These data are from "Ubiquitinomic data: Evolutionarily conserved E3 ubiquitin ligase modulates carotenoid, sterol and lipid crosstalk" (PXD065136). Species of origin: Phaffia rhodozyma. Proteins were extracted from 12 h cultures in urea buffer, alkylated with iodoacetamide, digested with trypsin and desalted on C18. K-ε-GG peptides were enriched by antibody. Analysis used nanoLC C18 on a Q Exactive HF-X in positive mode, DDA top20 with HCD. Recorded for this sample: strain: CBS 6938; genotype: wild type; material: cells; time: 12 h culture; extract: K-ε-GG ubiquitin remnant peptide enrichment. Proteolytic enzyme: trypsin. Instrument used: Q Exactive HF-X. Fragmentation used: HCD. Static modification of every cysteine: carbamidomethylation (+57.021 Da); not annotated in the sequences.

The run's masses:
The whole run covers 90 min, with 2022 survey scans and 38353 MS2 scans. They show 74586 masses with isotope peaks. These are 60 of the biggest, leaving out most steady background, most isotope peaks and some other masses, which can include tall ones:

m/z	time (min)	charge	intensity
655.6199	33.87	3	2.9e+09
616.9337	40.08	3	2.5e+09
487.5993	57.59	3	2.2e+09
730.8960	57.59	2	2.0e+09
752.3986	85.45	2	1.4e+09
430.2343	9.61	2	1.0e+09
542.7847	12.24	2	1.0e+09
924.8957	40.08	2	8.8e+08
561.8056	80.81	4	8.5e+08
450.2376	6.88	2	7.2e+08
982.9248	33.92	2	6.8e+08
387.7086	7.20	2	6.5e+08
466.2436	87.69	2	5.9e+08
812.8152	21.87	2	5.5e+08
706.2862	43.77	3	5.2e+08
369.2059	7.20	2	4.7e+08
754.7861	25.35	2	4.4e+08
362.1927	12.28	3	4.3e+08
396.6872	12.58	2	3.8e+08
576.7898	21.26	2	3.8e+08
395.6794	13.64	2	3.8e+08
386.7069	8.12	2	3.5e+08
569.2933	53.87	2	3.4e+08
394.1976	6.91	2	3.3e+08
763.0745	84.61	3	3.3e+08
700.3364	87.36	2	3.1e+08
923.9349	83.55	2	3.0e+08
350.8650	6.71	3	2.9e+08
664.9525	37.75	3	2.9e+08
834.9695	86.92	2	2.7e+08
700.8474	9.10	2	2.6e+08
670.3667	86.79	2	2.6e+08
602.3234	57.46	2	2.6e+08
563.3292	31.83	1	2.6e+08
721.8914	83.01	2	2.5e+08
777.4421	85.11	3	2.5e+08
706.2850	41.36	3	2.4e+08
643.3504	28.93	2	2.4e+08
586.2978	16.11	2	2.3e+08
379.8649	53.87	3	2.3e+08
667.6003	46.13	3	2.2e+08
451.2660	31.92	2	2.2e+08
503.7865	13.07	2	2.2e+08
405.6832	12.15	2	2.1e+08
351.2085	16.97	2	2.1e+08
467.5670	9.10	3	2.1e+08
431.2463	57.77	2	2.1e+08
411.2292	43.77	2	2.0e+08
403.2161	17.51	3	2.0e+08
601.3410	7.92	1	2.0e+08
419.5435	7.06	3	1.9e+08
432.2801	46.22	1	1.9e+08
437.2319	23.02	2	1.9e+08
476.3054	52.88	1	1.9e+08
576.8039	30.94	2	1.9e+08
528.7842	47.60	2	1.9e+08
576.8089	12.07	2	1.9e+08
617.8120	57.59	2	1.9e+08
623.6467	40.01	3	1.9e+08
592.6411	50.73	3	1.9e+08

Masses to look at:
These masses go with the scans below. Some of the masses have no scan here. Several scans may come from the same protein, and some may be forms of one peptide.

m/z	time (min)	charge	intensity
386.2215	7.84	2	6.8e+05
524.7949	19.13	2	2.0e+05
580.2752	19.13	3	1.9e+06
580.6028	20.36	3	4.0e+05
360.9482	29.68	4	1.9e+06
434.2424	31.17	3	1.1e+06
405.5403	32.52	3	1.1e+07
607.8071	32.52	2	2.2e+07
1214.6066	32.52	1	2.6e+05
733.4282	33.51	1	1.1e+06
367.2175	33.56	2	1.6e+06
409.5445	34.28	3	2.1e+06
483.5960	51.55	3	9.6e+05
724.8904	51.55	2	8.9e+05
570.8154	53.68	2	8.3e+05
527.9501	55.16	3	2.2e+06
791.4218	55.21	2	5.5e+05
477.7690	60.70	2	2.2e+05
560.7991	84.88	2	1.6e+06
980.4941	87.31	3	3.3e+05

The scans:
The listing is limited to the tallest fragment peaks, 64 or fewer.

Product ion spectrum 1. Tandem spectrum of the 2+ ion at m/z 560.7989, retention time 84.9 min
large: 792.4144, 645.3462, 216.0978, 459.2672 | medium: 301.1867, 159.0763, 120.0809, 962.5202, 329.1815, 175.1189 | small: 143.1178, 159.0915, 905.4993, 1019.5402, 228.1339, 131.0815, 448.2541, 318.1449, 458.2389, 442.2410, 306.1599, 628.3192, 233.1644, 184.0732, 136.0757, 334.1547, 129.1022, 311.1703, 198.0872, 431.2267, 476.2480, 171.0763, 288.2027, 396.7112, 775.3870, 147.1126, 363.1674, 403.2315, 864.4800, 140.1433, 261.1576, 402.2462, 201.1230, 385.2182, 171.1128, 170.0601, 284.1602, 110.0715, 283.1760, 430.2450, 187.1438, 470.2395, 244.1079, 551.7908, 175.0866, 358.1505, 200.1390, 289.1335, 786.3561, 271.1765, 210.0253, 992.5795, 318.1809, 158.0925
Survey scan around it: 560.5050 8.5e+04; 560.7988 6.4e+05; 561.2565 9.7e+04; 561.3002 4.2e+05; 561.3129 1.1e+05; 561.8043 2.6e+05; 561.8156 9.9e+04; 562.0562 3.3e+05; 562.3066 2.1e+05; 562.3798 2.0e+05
Assignment: TGGLFWGNLR (99%)
Source protein: Tfiid and saga subunit (A0A0F7SI55, Phaffia rhodozyma)
Peak assignments: [(120.0809, "imm. F"), (131.0815, "a(2)+"), (143.1178, "internal GL-CO"), (158.0925, "y(1)-NH3+"), (159.0763, "b(2)+"), (159.0915, "imm. W"), (171.1128, "internal GL"), (175.1189, "y(1)+"), (198.0872, "b(3)-H2O+"), (200.1390, "internal NL-CO"), (216.0978, "b(3)+"), (228.1339, "internal NL"), (233.1644, "internal LF-CO"), (244.1079, "internal WG"), (261.1576, "internal LF"), (271.1765, "y(2)-NH3+"), (288.2027, "y(2)+"), (301.1867, "a(4)+"), (306.1599, "internal FW-CO"), (311.1703, "b(4)-H2O+"), (318.1809, "internal GLF"), (329.1815, "b(4)+"), (334.1547, "internal FW"), (358.1505, "internal WGN"), (385.2182, "y(3)-NH3+"), (396.7112, "y(6)++"), (402.2462, "y(3)+"), (442.2410, "y(4)-NH3+"), (448.2541, "a(5)+"), (458.2389, "b(5)-H2O+"), (459.2672, "y(4)+"), (476.2480, "b(5)+"), (551.7908, "precursor-H2O++"), (628.3192, "y(5)-NH3+"), (645.3462, "y(5)+"), (775.3870, "y(6)-NH3+"), (792.4144, "y(6)+"), (905.4993, "y(7)+"), (962.5202, "y(8)+"), (1019.5402, "y(9)+")]

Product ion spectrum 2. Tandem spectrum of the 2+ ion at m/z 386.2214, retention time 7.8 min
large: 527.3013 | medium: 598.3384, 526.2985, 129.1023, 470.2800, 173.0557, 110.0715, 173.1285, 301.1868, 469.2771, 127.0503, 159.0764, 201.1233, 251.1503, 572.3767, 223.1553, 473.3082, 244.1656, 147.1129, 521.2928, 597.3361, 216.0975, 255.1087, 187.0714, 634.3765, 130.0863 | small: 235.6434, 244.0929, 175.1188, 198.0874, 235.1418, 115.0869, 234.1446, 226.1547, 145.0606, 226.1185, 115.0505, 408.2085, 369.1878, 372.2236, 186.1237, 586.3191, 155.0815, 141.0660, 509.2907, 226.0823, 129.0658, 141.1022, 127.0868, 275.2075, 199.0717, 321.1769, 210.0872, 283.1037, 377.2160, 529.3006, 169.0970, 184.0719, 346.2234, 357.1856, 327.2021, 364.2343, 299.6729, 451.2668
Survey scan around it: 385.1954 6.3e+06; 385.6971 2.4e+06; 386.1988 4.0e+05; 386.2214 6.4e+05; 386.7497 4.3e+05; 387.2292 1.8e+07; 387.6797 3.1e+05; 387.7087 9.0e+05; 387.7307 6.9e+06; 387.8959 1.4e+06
Assignment: HLLSSSK (99%)
Source protein: Tfiid and saga subunit (A0A0F7SI55, Phaffia rhodozyma)
Peak assignments: [(110.0715, "imm. H"), (129.1023, "y(1)-H2O+"), (130.0863, "y(1)-NH3+"), (147.1129, "y(1)+"), (223.1553, "a(2)+"), (234.1446, "y(2)+"), (251.1503, "b(2)+"), (321.1769, "y(3)+"), (346.2234, "b(3)-H2O+"), (364.2343, "b(3)+"), (377.2160, "precursor-H2O++"), (408.2085, "y(4)+"), (451.2668, "b(4)+"), (521.2928, "y(5)+"), (634.3765, "y(6)+")]

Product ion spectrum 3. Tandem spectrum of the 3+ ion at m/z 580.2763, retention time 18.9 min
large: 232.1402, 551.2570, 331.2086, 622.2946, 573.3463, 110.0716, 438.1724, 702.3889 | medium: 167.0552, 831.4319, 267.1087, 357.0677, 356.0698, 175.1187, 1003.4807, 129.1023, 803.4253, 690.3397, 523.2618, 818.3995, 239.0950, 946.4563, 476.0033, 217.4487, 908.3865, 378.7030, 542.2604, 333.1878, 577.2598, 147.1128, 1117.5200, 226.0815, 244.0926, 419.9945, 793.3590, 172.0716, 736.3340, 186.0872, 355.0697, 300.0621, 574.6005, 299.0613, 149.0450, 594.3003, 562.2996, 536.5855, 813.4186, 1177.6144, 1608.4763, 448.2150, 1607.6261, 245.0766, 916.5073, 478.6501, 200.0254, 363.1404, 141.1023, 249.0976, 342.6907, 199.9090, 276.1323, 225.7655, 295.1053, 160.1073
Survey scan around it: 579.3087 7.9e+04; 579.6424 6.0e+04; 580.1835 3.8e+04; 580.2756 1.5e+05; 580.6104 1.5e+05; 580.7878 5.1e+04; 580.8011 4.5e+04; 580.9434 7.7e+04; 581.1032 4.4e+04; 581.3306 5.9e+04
Assignment: HENGLANGDEEK[+114.0429]VGR (99%)
Source protein: Tfiid and saga subunit (A0A0F7SI55, Phaffia rhodozyma)
Peak assignments: [(110.0716, "imm. H"), (172.0716, "internal NG"), (175.1187, "y(1)+"), (186.0872, "internal AN"), (226.0815, "internal EN-H2O"), (232.1402, "y(2)+"), (244.0926, "internal EN"), (245.0766, "internal DE"), (249.0976, "b(2)-H2O+"), (267.1087, "b(2)+"), (276.1323, "b(5)++"), (331.2086, "y(3)+"), (342.6907, "y(5)-H2O++"), (363.1404, "b(3)-H2O+"), (438.1724, "b(4)+"), (523.2618, "a(5)+"), (551.2570, "b(5)+"), (573.3463, "y(4)+"), (574.6005, "precursor-NH3+++"), (594.3003, "a(6)+"), (622.2946, "b(6)+"), (702.3889, "y(5)+"), (736.3340, "b(7)+"), (793.3590, "b(8)+"), (813.4186, "y(6)-H2O+"), (831.4319, "y(6)+"), (908.3865, "b(9)+"), (946.4563, "y(7)+"), (1003.4807, "y(8)+"), (1117.5200, "y(9)+")]

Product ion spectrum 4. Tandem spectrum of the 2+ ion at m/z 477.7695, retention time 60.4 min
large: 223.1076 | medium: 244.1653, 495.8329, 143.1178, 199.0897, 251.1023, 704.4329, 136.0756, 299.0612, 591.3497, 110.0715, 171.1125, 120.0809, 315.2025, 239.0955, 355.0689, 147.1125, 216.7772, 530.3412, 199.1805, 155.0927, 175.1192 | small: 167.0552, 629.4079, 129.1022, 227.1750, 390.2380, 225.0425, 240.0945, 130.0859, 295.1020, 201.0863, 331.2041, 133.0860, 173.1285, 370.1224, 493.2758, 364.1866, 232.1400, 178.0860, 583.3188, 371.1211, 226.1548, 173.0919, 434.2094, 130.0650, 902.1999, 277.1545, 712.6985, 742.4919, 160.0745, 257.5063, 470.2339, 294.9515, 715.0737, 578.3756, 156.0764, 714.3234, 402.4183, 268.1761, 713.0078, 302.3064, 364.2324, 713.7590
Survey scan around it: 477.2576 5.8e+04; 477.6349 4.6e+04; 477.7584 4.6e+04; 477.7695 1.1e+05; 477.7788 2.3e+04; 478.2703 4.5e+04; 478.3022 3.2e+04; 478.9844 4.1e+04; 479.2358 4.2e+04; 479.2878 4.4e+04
Assignment: SYLIYAPK (99%)
Source protein: Acyl-CoA N-acyltransferase (A0A0F7SSA6, Phaffia rhodozyma)
Peak assignments: [(129.1022, "y(1)-H2O+"), (130.0859, "y(1)-NH3+"), (136.0756, "imm. Y"), (147.1125, "y(1)+"), (223.1076, "a(2)+"), (226.1548, "y(2)-H2O+"), (244.1653, "y(2)+"), (251.1023, "b(2)+"), (315.2025, "y(3)+"), (364.1866, "b(3)+"), (390.2380, "internal YLI"), (591.3497, "y(5)+"), (704.4329, "y(6)+")]

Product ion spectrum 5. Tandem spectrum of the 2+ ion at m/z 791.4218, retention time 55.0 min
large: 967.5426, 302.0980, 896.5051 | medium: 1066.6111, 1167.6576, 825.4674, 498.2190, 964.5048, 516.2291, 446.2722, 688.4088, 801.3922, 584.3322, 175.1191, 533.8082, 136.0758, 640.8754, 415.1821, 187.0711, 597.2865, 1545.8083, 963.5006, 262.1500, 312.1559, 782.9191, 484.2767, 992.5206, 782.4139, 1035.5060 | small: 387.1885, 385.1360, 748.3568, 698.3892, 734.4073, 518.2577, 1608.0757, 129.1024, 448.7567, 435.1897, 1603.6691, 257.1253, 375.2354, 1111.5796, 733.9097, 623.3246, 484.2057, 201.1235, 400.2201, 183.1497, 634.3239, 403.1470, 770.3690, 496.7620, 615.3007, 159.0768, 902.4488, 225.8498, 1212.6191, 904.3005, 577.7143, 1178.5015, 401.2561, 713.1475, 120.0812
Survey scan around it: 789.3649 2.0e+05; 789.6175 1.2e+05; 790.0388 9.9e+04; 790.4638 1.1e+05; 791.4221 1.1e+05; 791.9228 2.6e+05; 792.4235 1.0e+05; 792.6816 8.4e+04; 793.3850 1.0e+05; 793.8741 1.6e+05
Assignment: DADLTVAAHK[+114.0429]ALSR (99%)
Source protein: Tfiid and saga subunit (A0A0F7SI55, Phaffia rhodozyma)
Peak assignments: [(159.0768, "a(2)+"), (175.1191, "y(1)+"), (187.0711, "b(2)+"), (201.1235, "internal TV"), (262.1500, "y(2)+"), (302.0980, "b(3)+"), (375.2354, "y(3)+"), (387.1885, "a(4)+"), (415.1821, "b(4)+"), (446.2722, "y(4)+"), (448.7567, "y(7)++"), (484.2767, "y(8)++"), (498.2190, "b(5)-H2O+"), (516.2291, "b(5)+"), (533.8082, "y(9)++"), (584.3322, "y(10)++"), (597.2865, "b(6)-H2O+"), (615.3007, "b(6)+"), (640.8754, "y(11)++"), (688.4088, "y(5)+"), (698.3892, "y(12)++"), (733.9097, "y(13)++"), (734.4073, "y(13)++ M+1"), (782.4139, "precursor-H2O++"), (782.9191, "precursor-H2O++ M+1"), (825.4674, "y(6)+"), (896.5051, "y(7)+"), (967.5426, "y(8)+"), (1066.6111, "y(9)+"), (1167.6576, "y(10)+")]

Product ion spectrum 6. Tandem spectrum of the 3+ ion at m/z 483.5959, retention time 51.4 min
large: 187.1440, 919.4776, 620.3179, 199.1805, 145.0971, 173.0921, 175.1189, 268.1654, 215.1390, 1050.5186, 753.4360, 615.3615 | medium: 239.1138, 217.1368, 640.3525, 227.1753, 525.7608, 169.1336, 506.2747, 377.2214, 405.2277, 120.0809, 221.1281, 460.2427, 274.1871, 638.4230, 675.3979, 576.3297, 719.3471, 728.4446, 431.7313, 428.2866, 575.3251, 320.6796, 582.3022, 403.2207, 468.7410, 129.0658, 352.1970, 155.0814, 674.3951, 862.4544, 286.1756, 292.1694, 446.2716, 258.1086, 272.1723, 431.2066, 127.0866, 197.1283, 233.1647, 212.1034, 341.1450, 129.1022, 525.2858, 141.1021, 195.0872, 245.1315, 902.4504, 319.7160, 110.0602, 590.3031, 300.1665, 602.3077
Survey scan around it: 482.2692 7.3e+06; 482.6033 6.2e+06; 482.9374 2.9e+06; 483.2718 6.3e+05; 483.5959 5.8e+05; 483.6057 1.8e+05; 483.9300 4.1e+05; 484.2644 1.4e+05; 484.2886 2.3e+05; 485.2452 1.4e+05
Assignment: ATILMGK[+114.0429]NTMVR (99%)
Source protein: 60S acidic ribosomal protein P0 (A0A0F7SKR3, Phaffia rhodozyma)
Peak assignments: [(145.0971, "a(2)+"), (155.0814, "b(2)-H2O+"), (173.0921, "b(2)+"), (175.1189, "y(1)+"), (268.1654, "b(3)-H2O+"), (274.1871, "y(2)+"), (286.1756, "b(3)+"), (405.2277, "y(3)+"), (431.2066, "internal MGK[+114.0429]"), (431.7313, "y(6)++"), (460.2427, "y(7)++"), (506.2747, "y(4)+"), (525.7608, "y(8)++"), (582.3022, "y(9)++"), (602.3077, "y(5)-H2O+"), (620.3179, "y(5)+"), (862.4544, "y(6)+"), (902.4504, "y(7)-NH3+"), (919.4776, "y(7)+"), (1050.5186, "y(8)+")]

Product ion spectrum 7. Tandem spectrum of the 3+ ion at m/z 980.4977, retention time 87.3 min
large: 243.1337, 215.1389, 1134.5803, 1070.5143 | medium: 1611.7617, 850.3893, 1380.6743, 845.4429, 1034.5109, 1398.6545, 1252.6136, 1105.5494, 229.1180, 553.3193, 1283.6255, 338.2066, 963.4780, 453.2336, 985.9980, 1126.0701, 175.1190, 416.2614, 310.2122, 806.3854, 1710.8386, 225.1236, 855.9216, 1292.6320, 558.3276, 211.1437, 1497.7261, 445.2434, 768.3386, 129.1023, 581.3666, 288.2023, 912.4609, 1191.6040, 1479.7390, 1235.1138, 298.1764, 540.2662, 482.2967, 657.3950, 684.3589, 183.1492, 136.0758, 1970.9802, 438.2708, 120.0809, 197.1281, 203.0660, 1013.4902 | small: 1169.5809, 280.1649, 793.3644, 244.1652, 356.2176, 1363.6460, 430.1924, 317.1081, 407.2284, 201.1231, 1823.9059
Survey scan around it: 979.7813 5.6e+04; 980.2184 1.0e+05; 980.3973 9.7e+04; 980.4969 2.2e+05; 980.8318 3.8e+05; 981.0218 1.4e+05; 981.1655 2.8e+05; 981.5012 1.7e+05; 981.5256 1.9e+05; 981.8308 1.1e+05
Assignment: ELIDSNPSIFLVNVDNVGSNQMHQIR (99%)
Source protein: 60S acidic ribosomal protein P0 (A0A0F7SKR3, Phaffia rhodozyma)
Peak assignments: [(120.0809, "imm. F"), (175.1190, "y(1)+"), (201.1231, "internal SI"), (203.0660, "internal DS"), (215.1389, "a(2)+"), (225.1236, "b(2)-H2O+"), (229.1180, "internal ID"), (243.1337, "b(2)+"), (280.1649, "internal PSI-H2O"), (288.2023, "y(2)+"), (298.1764, "internal PSI"), (317.1081, "internal DSN"), (338.2066, "b(3)-H2O+"), (356.2176, "b(3)+"), (416.2614, "y(3)+"), (430.1924, "internal IDSN"), (445.2434, "internal PSIF"), (453.2336, "b(4)-H2O+"), (540.2662, "b(5)-H2O+"), (553.3193, "y(4)+"), (558.3276, "internal PSIFL"), (657.3950, "internal PSIFLV"), (684.3589, "y(5)+"), (806.3854, "y(14)++"), (855.9216, "y(15)++"), (912.4609, "y(16)++"), (985.9980, "y(17)++"), (1013.4902, "y(8)+"), (1070.5143, "y(9)+"), (1126.0701, "y(20)-NH3++"), (1134.5803, "y(20)++"), (1169.5809, "y(10)+"), (1191.6040, "y(21)++"), (1235.1138, "y(22)++"), (1283.6255, "y(11)+"), (1292.6320, "y(23)++"), (1398.6545, "y(12)+"), (1497.7261, "y(13)+"), (1611.7617, "y(14)+"), (1710.8386, "y(15)+"), (1823.9059, "y(16)+"), (1970.9802, "y(17)+")]

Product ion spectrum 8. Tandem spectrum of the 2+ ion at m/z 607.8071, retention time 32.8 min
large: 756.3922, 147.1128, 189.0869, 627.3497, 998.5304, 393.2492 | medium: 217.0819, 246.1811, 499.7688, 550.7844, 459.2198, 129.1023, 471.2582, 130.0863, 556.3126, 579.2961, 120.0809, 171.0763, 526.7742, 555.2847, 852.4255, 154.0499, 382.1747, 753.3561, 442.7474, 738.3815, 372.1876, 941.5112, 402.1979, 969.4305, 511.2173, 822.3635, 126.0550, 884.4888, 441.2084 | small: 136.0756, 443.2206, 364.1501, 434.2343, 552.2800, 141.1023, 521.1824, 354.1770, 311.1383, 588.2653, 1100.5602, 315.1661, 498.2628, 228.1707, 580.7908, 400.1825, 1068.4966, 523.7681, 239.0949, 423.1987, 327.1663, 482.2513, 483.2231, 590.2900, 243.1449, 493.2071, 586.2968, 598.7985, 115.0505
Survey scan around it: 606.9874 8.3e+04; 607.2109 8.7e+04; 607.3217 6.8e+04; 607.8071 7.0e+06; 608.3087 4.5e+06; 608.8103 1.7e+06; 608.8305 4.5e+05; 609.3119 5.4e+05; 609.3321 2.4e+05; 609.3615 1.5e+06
Assignment: SEK[+114.0429]EAYFVK (99%)
Source protein: 60S acidic ribosomal protein P0 (A0A0F7SKR3, Phaffia rhodozyma)
Peak assignments: [(120.0809, "imm. F"), (129.1023, "y(1)-H2O+"), (130.0863, "y(1)-NH3+"), (136.0756, "imm. Y"), (147.1128, "y(1)+"), (189.0869, "a(2)+"), (217.0819, "b(2)+"), (228.1707, "y(2)-H2O+"), (246.1811, "y(2)+"), (311.1383, "internal YF"), (354.1770, "internal EK[+114.0429]-H2O"), (364.1501, "internal EAY"), (372.1876, "internal EK[+114.0429]"), (382.1747, "internal AYF"), (393.2492, "y(3)+"), (441.2084, "b(3)-H2O+"), (459.2198, "b(3)+"), (499.7688, "y(7)++"), (511.2173, "internal EAYF"), (555.2847, "y(8)-H2O++"), (556.3126, "y(4)+"), (588.2653, "b(4)+"), (598.7985, "precursor-H2O++"), (627.3497, "y(5)+"), (738.3815, "y(6)-H2O+"), (756.3922, "y(6)+"), (822.3635, "b(6)+"), (969.4305, "b(7)+"), (998.5304, "y(7)+"), (1068.4966, "b(8)+")]

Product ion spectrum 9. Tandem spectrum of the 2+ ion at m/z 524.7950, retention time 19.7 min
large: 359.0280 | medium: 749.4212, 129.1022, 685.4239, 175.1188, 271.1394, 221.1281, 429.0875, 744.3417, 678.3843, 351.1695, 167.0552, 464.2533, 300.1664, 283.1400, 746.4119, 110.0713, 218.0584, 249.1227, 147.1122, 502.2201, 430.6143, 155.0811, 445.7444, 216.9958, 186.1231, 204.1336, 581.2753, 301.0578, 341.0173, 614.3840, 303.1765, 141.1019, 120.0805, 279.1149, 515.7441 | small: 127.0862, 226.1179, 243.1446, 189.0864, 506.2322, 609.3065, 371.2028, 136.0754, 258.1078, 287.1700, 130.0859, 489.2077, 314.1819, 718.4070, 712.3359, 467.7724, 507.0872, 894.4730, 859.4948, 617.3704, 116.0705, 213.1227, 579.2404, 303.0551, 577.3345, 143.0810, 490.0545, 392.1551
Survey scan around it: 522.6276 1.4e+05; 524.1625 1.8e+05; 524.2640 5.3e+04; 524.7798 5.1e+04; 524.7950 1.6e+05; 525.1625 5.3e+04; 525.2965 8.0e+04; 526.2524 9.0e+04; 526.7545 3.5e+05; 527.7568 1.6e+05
Assignment: GK[+114.0429]ATILM[+15.9949]GK (99%)
Source protein: 60S acidic ribosomal protein P0 (A0A0F7SKR3, Phaffia rhodozyma)
Peak assignments: [(129.1022, "y(1)-H2O+"), (130.0859, "y(1)-NH3+"), (147.1122, "y(1)+"), (186.1231, "y(2)-H2O+"), (204.1336, "y(2)+"), (283.1400, "b(2)-NH3+"), (287.1700, "y(3)-CH4SO+"), (300.1664, "b(2)+"), (351.1695, "y(3)+"), (371.2028, "b(3)+"), (464.2533, "y(4)+"), (577.3345, "y(5)+"), (614.3840, "y(6)-CH4SO+"), (678.3843, "y(6)+"), (685.4239, "y(7)-CH4SO+"), (749.4212, "y(7)+")]

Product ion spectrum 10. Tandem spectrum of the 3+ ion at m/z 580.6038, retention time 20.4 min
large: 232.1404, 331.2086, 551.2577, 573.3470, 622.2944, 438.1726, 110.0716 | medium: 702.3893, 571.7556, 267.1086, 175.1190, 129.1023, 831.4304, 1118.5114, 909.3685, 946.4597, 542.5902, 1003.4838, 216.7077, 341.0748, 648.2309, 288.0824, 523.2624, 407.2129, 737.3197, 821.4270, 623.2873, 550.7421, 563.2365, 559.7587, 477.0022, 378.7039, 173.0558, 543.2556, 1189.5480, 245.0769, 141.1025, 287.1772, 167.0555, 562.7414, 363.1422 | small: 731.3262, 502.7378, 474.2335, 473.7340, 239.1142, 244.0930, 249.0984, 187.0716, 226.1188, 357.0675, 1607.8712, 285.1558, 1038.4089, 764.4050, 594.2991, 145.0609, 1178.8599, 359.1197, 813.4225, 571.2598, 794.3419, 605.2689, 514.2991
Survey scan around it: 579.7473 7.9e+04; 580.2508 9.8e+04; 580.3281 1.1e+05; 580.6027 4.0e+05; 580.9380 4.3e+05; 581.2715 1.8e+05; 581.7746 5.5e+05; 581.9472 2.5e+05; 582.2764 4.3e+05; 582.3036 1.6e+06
Against scan 3, this peptide measures about 0.98 Da heavier. The peaks in common include scan 3's y(1)+, y(2)+, y(3)+, y(4)+, y(5)+, y(6)+, y(7)+ and y(8)+. Shifted by that mass: that scan's b(7)+ to 737.3197, b(8)+ to 794.3419, b(9)+ to 909.3685, y(9)+ to 1118.5114.
Assignment: HENGLAN[+0.9840]GDEEK[+114.0429]VGR (90%)
Source protein: Tfiid and saga subunit (A0A0F7SI55, Phaffia rhodozyma)
Peak assignments: [(110.0716, "imm. H"), (145.0609, "internal N[+0.9840]G-CO"), (173.0558, "internal N[+0.9840]G"), (175.1190, "y(1)+"), (187.0716, "internal AN[+0.9840]"), (232.1404, "y(2)+"), (239.1142, "a(2)+"), (244.0930, "internal EN"), (245.0769, "internal DE"), (249.0984, "b(2)-H2O+"), (267.1086, "b(2)+"), (285.1558, "internal NGL"), (287.1772, "y(4)++"), (288.0824, "internal N[+0.9840]GD"), (331.2086, "y(3)+"), (359.1197, "internal AN[+0.9840]GD"), (363.1422, "b(3)-H2O+"), (407.2129, "y(6)-H2O++"), (438.1726, "b(4)+"), (473.7340, "y(7)++"), (474.2335, "y(7)++ M+1"), (523.2624, "a(5)+"), (551.2577, "b(5)+"), (559.7587, "y(9)++"), (573.3470, "y(4)+"), (594.2991, "a(6)+"), (605.2689, "b(6)-NH3+"), (622.2944, "b(6)+"), (702.3893, "y(5)+"), (737.3197, "b(7)+"), (794.3419, "b(8)+"), (813.4225, "y(6)-H2O+"), (831.4304, "y(6)+"), (909.3685, "b(9)+"), (946.4597, "y(7)+"), (1003.4838, "y(8)+"), (1038.4089, "b(10)+"), (1118.5114, "y(9)+"), (1189.5480, "y(10)+")]

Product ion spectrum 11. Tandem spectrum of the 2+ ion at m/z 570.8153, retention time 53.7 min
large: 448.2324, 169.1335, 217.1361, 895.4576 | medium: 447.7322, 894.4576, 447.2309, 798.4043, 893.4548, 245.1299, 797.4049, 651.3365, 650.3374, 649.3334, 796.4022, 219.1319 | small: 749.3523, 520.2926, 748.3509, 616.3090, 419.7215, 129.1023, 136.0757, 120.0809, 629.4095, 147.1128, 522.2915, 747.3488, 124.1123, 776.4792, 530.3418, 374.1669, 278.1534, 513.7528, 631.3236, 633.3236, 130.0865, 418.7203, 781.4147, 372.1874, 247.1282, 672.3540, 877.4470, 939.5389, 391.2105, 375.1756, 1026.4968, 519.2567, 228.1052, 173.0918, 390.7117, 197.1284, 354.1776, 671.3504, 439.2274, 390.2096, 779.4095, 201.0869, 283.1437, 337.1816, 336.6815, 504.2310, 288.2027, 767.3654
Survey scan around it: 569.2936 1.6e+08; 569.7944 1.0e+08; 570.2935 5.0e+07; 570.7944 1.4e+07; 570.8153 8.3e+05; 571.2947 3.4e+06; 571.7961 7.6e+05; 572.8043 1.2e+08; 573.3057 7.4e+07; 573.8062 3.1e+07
Assignment: EAYFVK[+114.0429]LR at M+1 (55%) / none of these (45%)
Source protein: 60S acidic ribosomal protein P0 (A0A0F7SKR3, Phaffia rhodozyma), if the peptide is right
Peak assignments: [(120.0809, "imm. F"), (136.0757, "imm. Y"), (173.0918, "a(2)+"), (201.0869, "b(2)+"), (288.2027, "y(2)+"), (530.3418, "y(3)+"), (629.4095, "y(4)+"), (776.4792, "y(5)+"), (939.5389, "y(6)+")]

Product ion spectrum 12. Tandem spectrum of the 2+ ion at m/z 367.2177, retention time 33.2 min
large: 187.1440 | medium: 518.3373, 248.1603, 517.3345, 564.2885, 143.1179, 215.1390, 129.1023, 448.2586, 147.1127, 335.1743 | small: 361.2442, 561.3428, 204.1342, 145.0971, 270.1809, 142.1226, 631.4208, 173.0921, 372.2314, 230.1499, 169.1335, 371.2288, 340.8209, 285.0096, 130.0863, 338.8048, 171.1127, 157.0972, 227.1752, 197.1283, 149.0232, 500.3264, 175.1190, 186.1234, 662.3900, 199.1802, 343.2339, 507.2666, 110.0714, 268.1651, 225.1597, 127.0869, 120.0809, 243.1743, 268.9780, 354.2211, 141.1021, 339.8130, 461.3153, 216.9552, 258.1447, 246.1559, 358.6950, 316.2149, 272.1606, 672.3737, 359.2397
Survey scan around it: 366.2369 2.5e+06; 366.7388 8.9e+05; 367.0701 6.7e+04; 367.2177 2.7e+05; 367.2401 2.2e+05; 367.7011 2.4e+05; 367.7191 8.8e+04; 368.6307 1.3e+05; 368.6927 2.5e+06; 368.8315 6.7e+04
Relative to scan 6, the neutral mass is about 715.35 Da lighter. Recurring here: scan 6's b(2)+. Moved by the same mass: that scan's y(6)+ to 147.1127 (y(1)+ here), y(7)+ to 204.1342 (y(2)+ here), y(8)+ to 335.1743 (y(3)+ here).
Assignment: ATILMGK (99%)
Source protein: 60S acidic ribosomal protein P0 (A0A0F7SKR3, Phaffia rhodozyma)
Peak assignments: [(129.1023, "y(1)-H2O+"), (130.0863, "y(1)-NH3+"), (145.0971, "a(2)+"), (147.1127, "y(1)+"), (173.0921, "b(2)+"), (186.1234, "y(2)-H2O+"), (204.1342, "y(2)+"), (268.1651, "b(3)-H2O+"), (335.1743, "y(3)+"), (448.2586, "y(4)+"), (561.3428, "y(5)+"), (662.3900, "y(6)+")]

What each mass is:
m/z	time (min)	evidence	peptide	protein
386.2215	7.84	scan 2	HLLSSSK	Tfiid and saga subunit (A0A0F7SI55)
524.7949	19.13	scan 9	GK[+114.0429]ATILM[+15.9949]GK	60S acidic ribosomal protein P0 (A0A0F7SKR3)
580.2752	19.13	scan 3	HENGLANGDEEK[+114.0429]VGR	Tfiid and saga subunit (A0A0F7SI55)
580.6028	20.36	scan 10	HENGLAN[+0.9840]GDEEK[+114.0429]VGR	Tfiid and saga subunit (A0A0F7SI55)
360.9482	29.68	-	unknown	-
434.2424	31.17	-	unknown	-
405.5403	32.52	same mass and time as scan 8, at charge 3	SEK[+114.0429]EAYFVK	60S acidic ribosomal protein P0 (A0A0F7SKR3)
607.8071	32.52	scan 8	SEK[+114.0429]EAYFVK	60S acidic ribosomal protein P0 (A0A0F7SKR3)
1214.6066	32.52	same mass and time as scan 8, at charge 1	SEK[+114.0429]EAYFVK	60S acidic ribosomal protein P0 (A0A0F7SKR3)
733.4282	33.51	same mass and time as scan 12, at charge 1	ATILMGK	60S acidic ribosomal protein P0 (A0A0F7SKR3)
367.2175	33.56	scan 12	ATILMGK	60S acidic ribosomal protein P0 (A0A0F7SKR3)
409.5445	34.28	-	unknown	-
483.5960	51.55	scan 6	ATILMGK[+114.0429]NTMVR	60S acidic ribosomal protein P0 (A0A0F7SKR3)
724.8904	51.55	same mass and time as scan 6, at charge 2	ATILMGK[+114.0429]NTMVR	60S acidic ribosomal protein P0 (A0A0F7SKR3)
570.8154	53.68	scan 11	EAYFVK[+114.0429]LR at M+1 (uncertain)	60S acidic ribosomal protein P0 (A0A0F7SKR3), if the peptide is right
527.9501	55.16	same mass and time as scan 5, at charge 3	DADLTVAAHK[+114.0429]ALSR	Tfiid and saga subunit (A0A0F7SI55)
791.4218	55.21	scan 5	DADLTVAAHK[+114.0429]ALSR	Tfiid and saga subunit (A0A0F7SI55)
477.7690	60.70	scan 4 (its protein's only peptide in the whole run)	SYLIYAPK	Acyl-CoA N-acyltransferase (A0A0F7SSA6) (rests on one peptide)
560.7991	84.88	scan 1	TGGLFWGNLR	Tfiid and saga subunit (A0A0F7SI55)
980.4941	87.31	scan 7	ELIDSNPSIFLVNVDNVGSNQMHQIR	60S acidic ribosomal protein P0 (A0A0F7SKR3)

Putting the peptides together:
- Scans 1, 2, 3, 5 and 10: 4 peptides of Tfiid and saga subunit (A0A0F7SI55, Phaffia rhodozyma). These scans cover residues 743-749, 1070-1079, 1422-1435 and 1462-1476 of its 1539 residues.
- Scans 6, 7, 8, 9 and 12: 5 peptides of 60S acidic ribosomal protein P0 (A0A0F7SKR3, Phaffia rhodozyma). These scans cover residues 6-14, 17-42 and 47-60 of its 312 residues. Scan 11 may belong here too.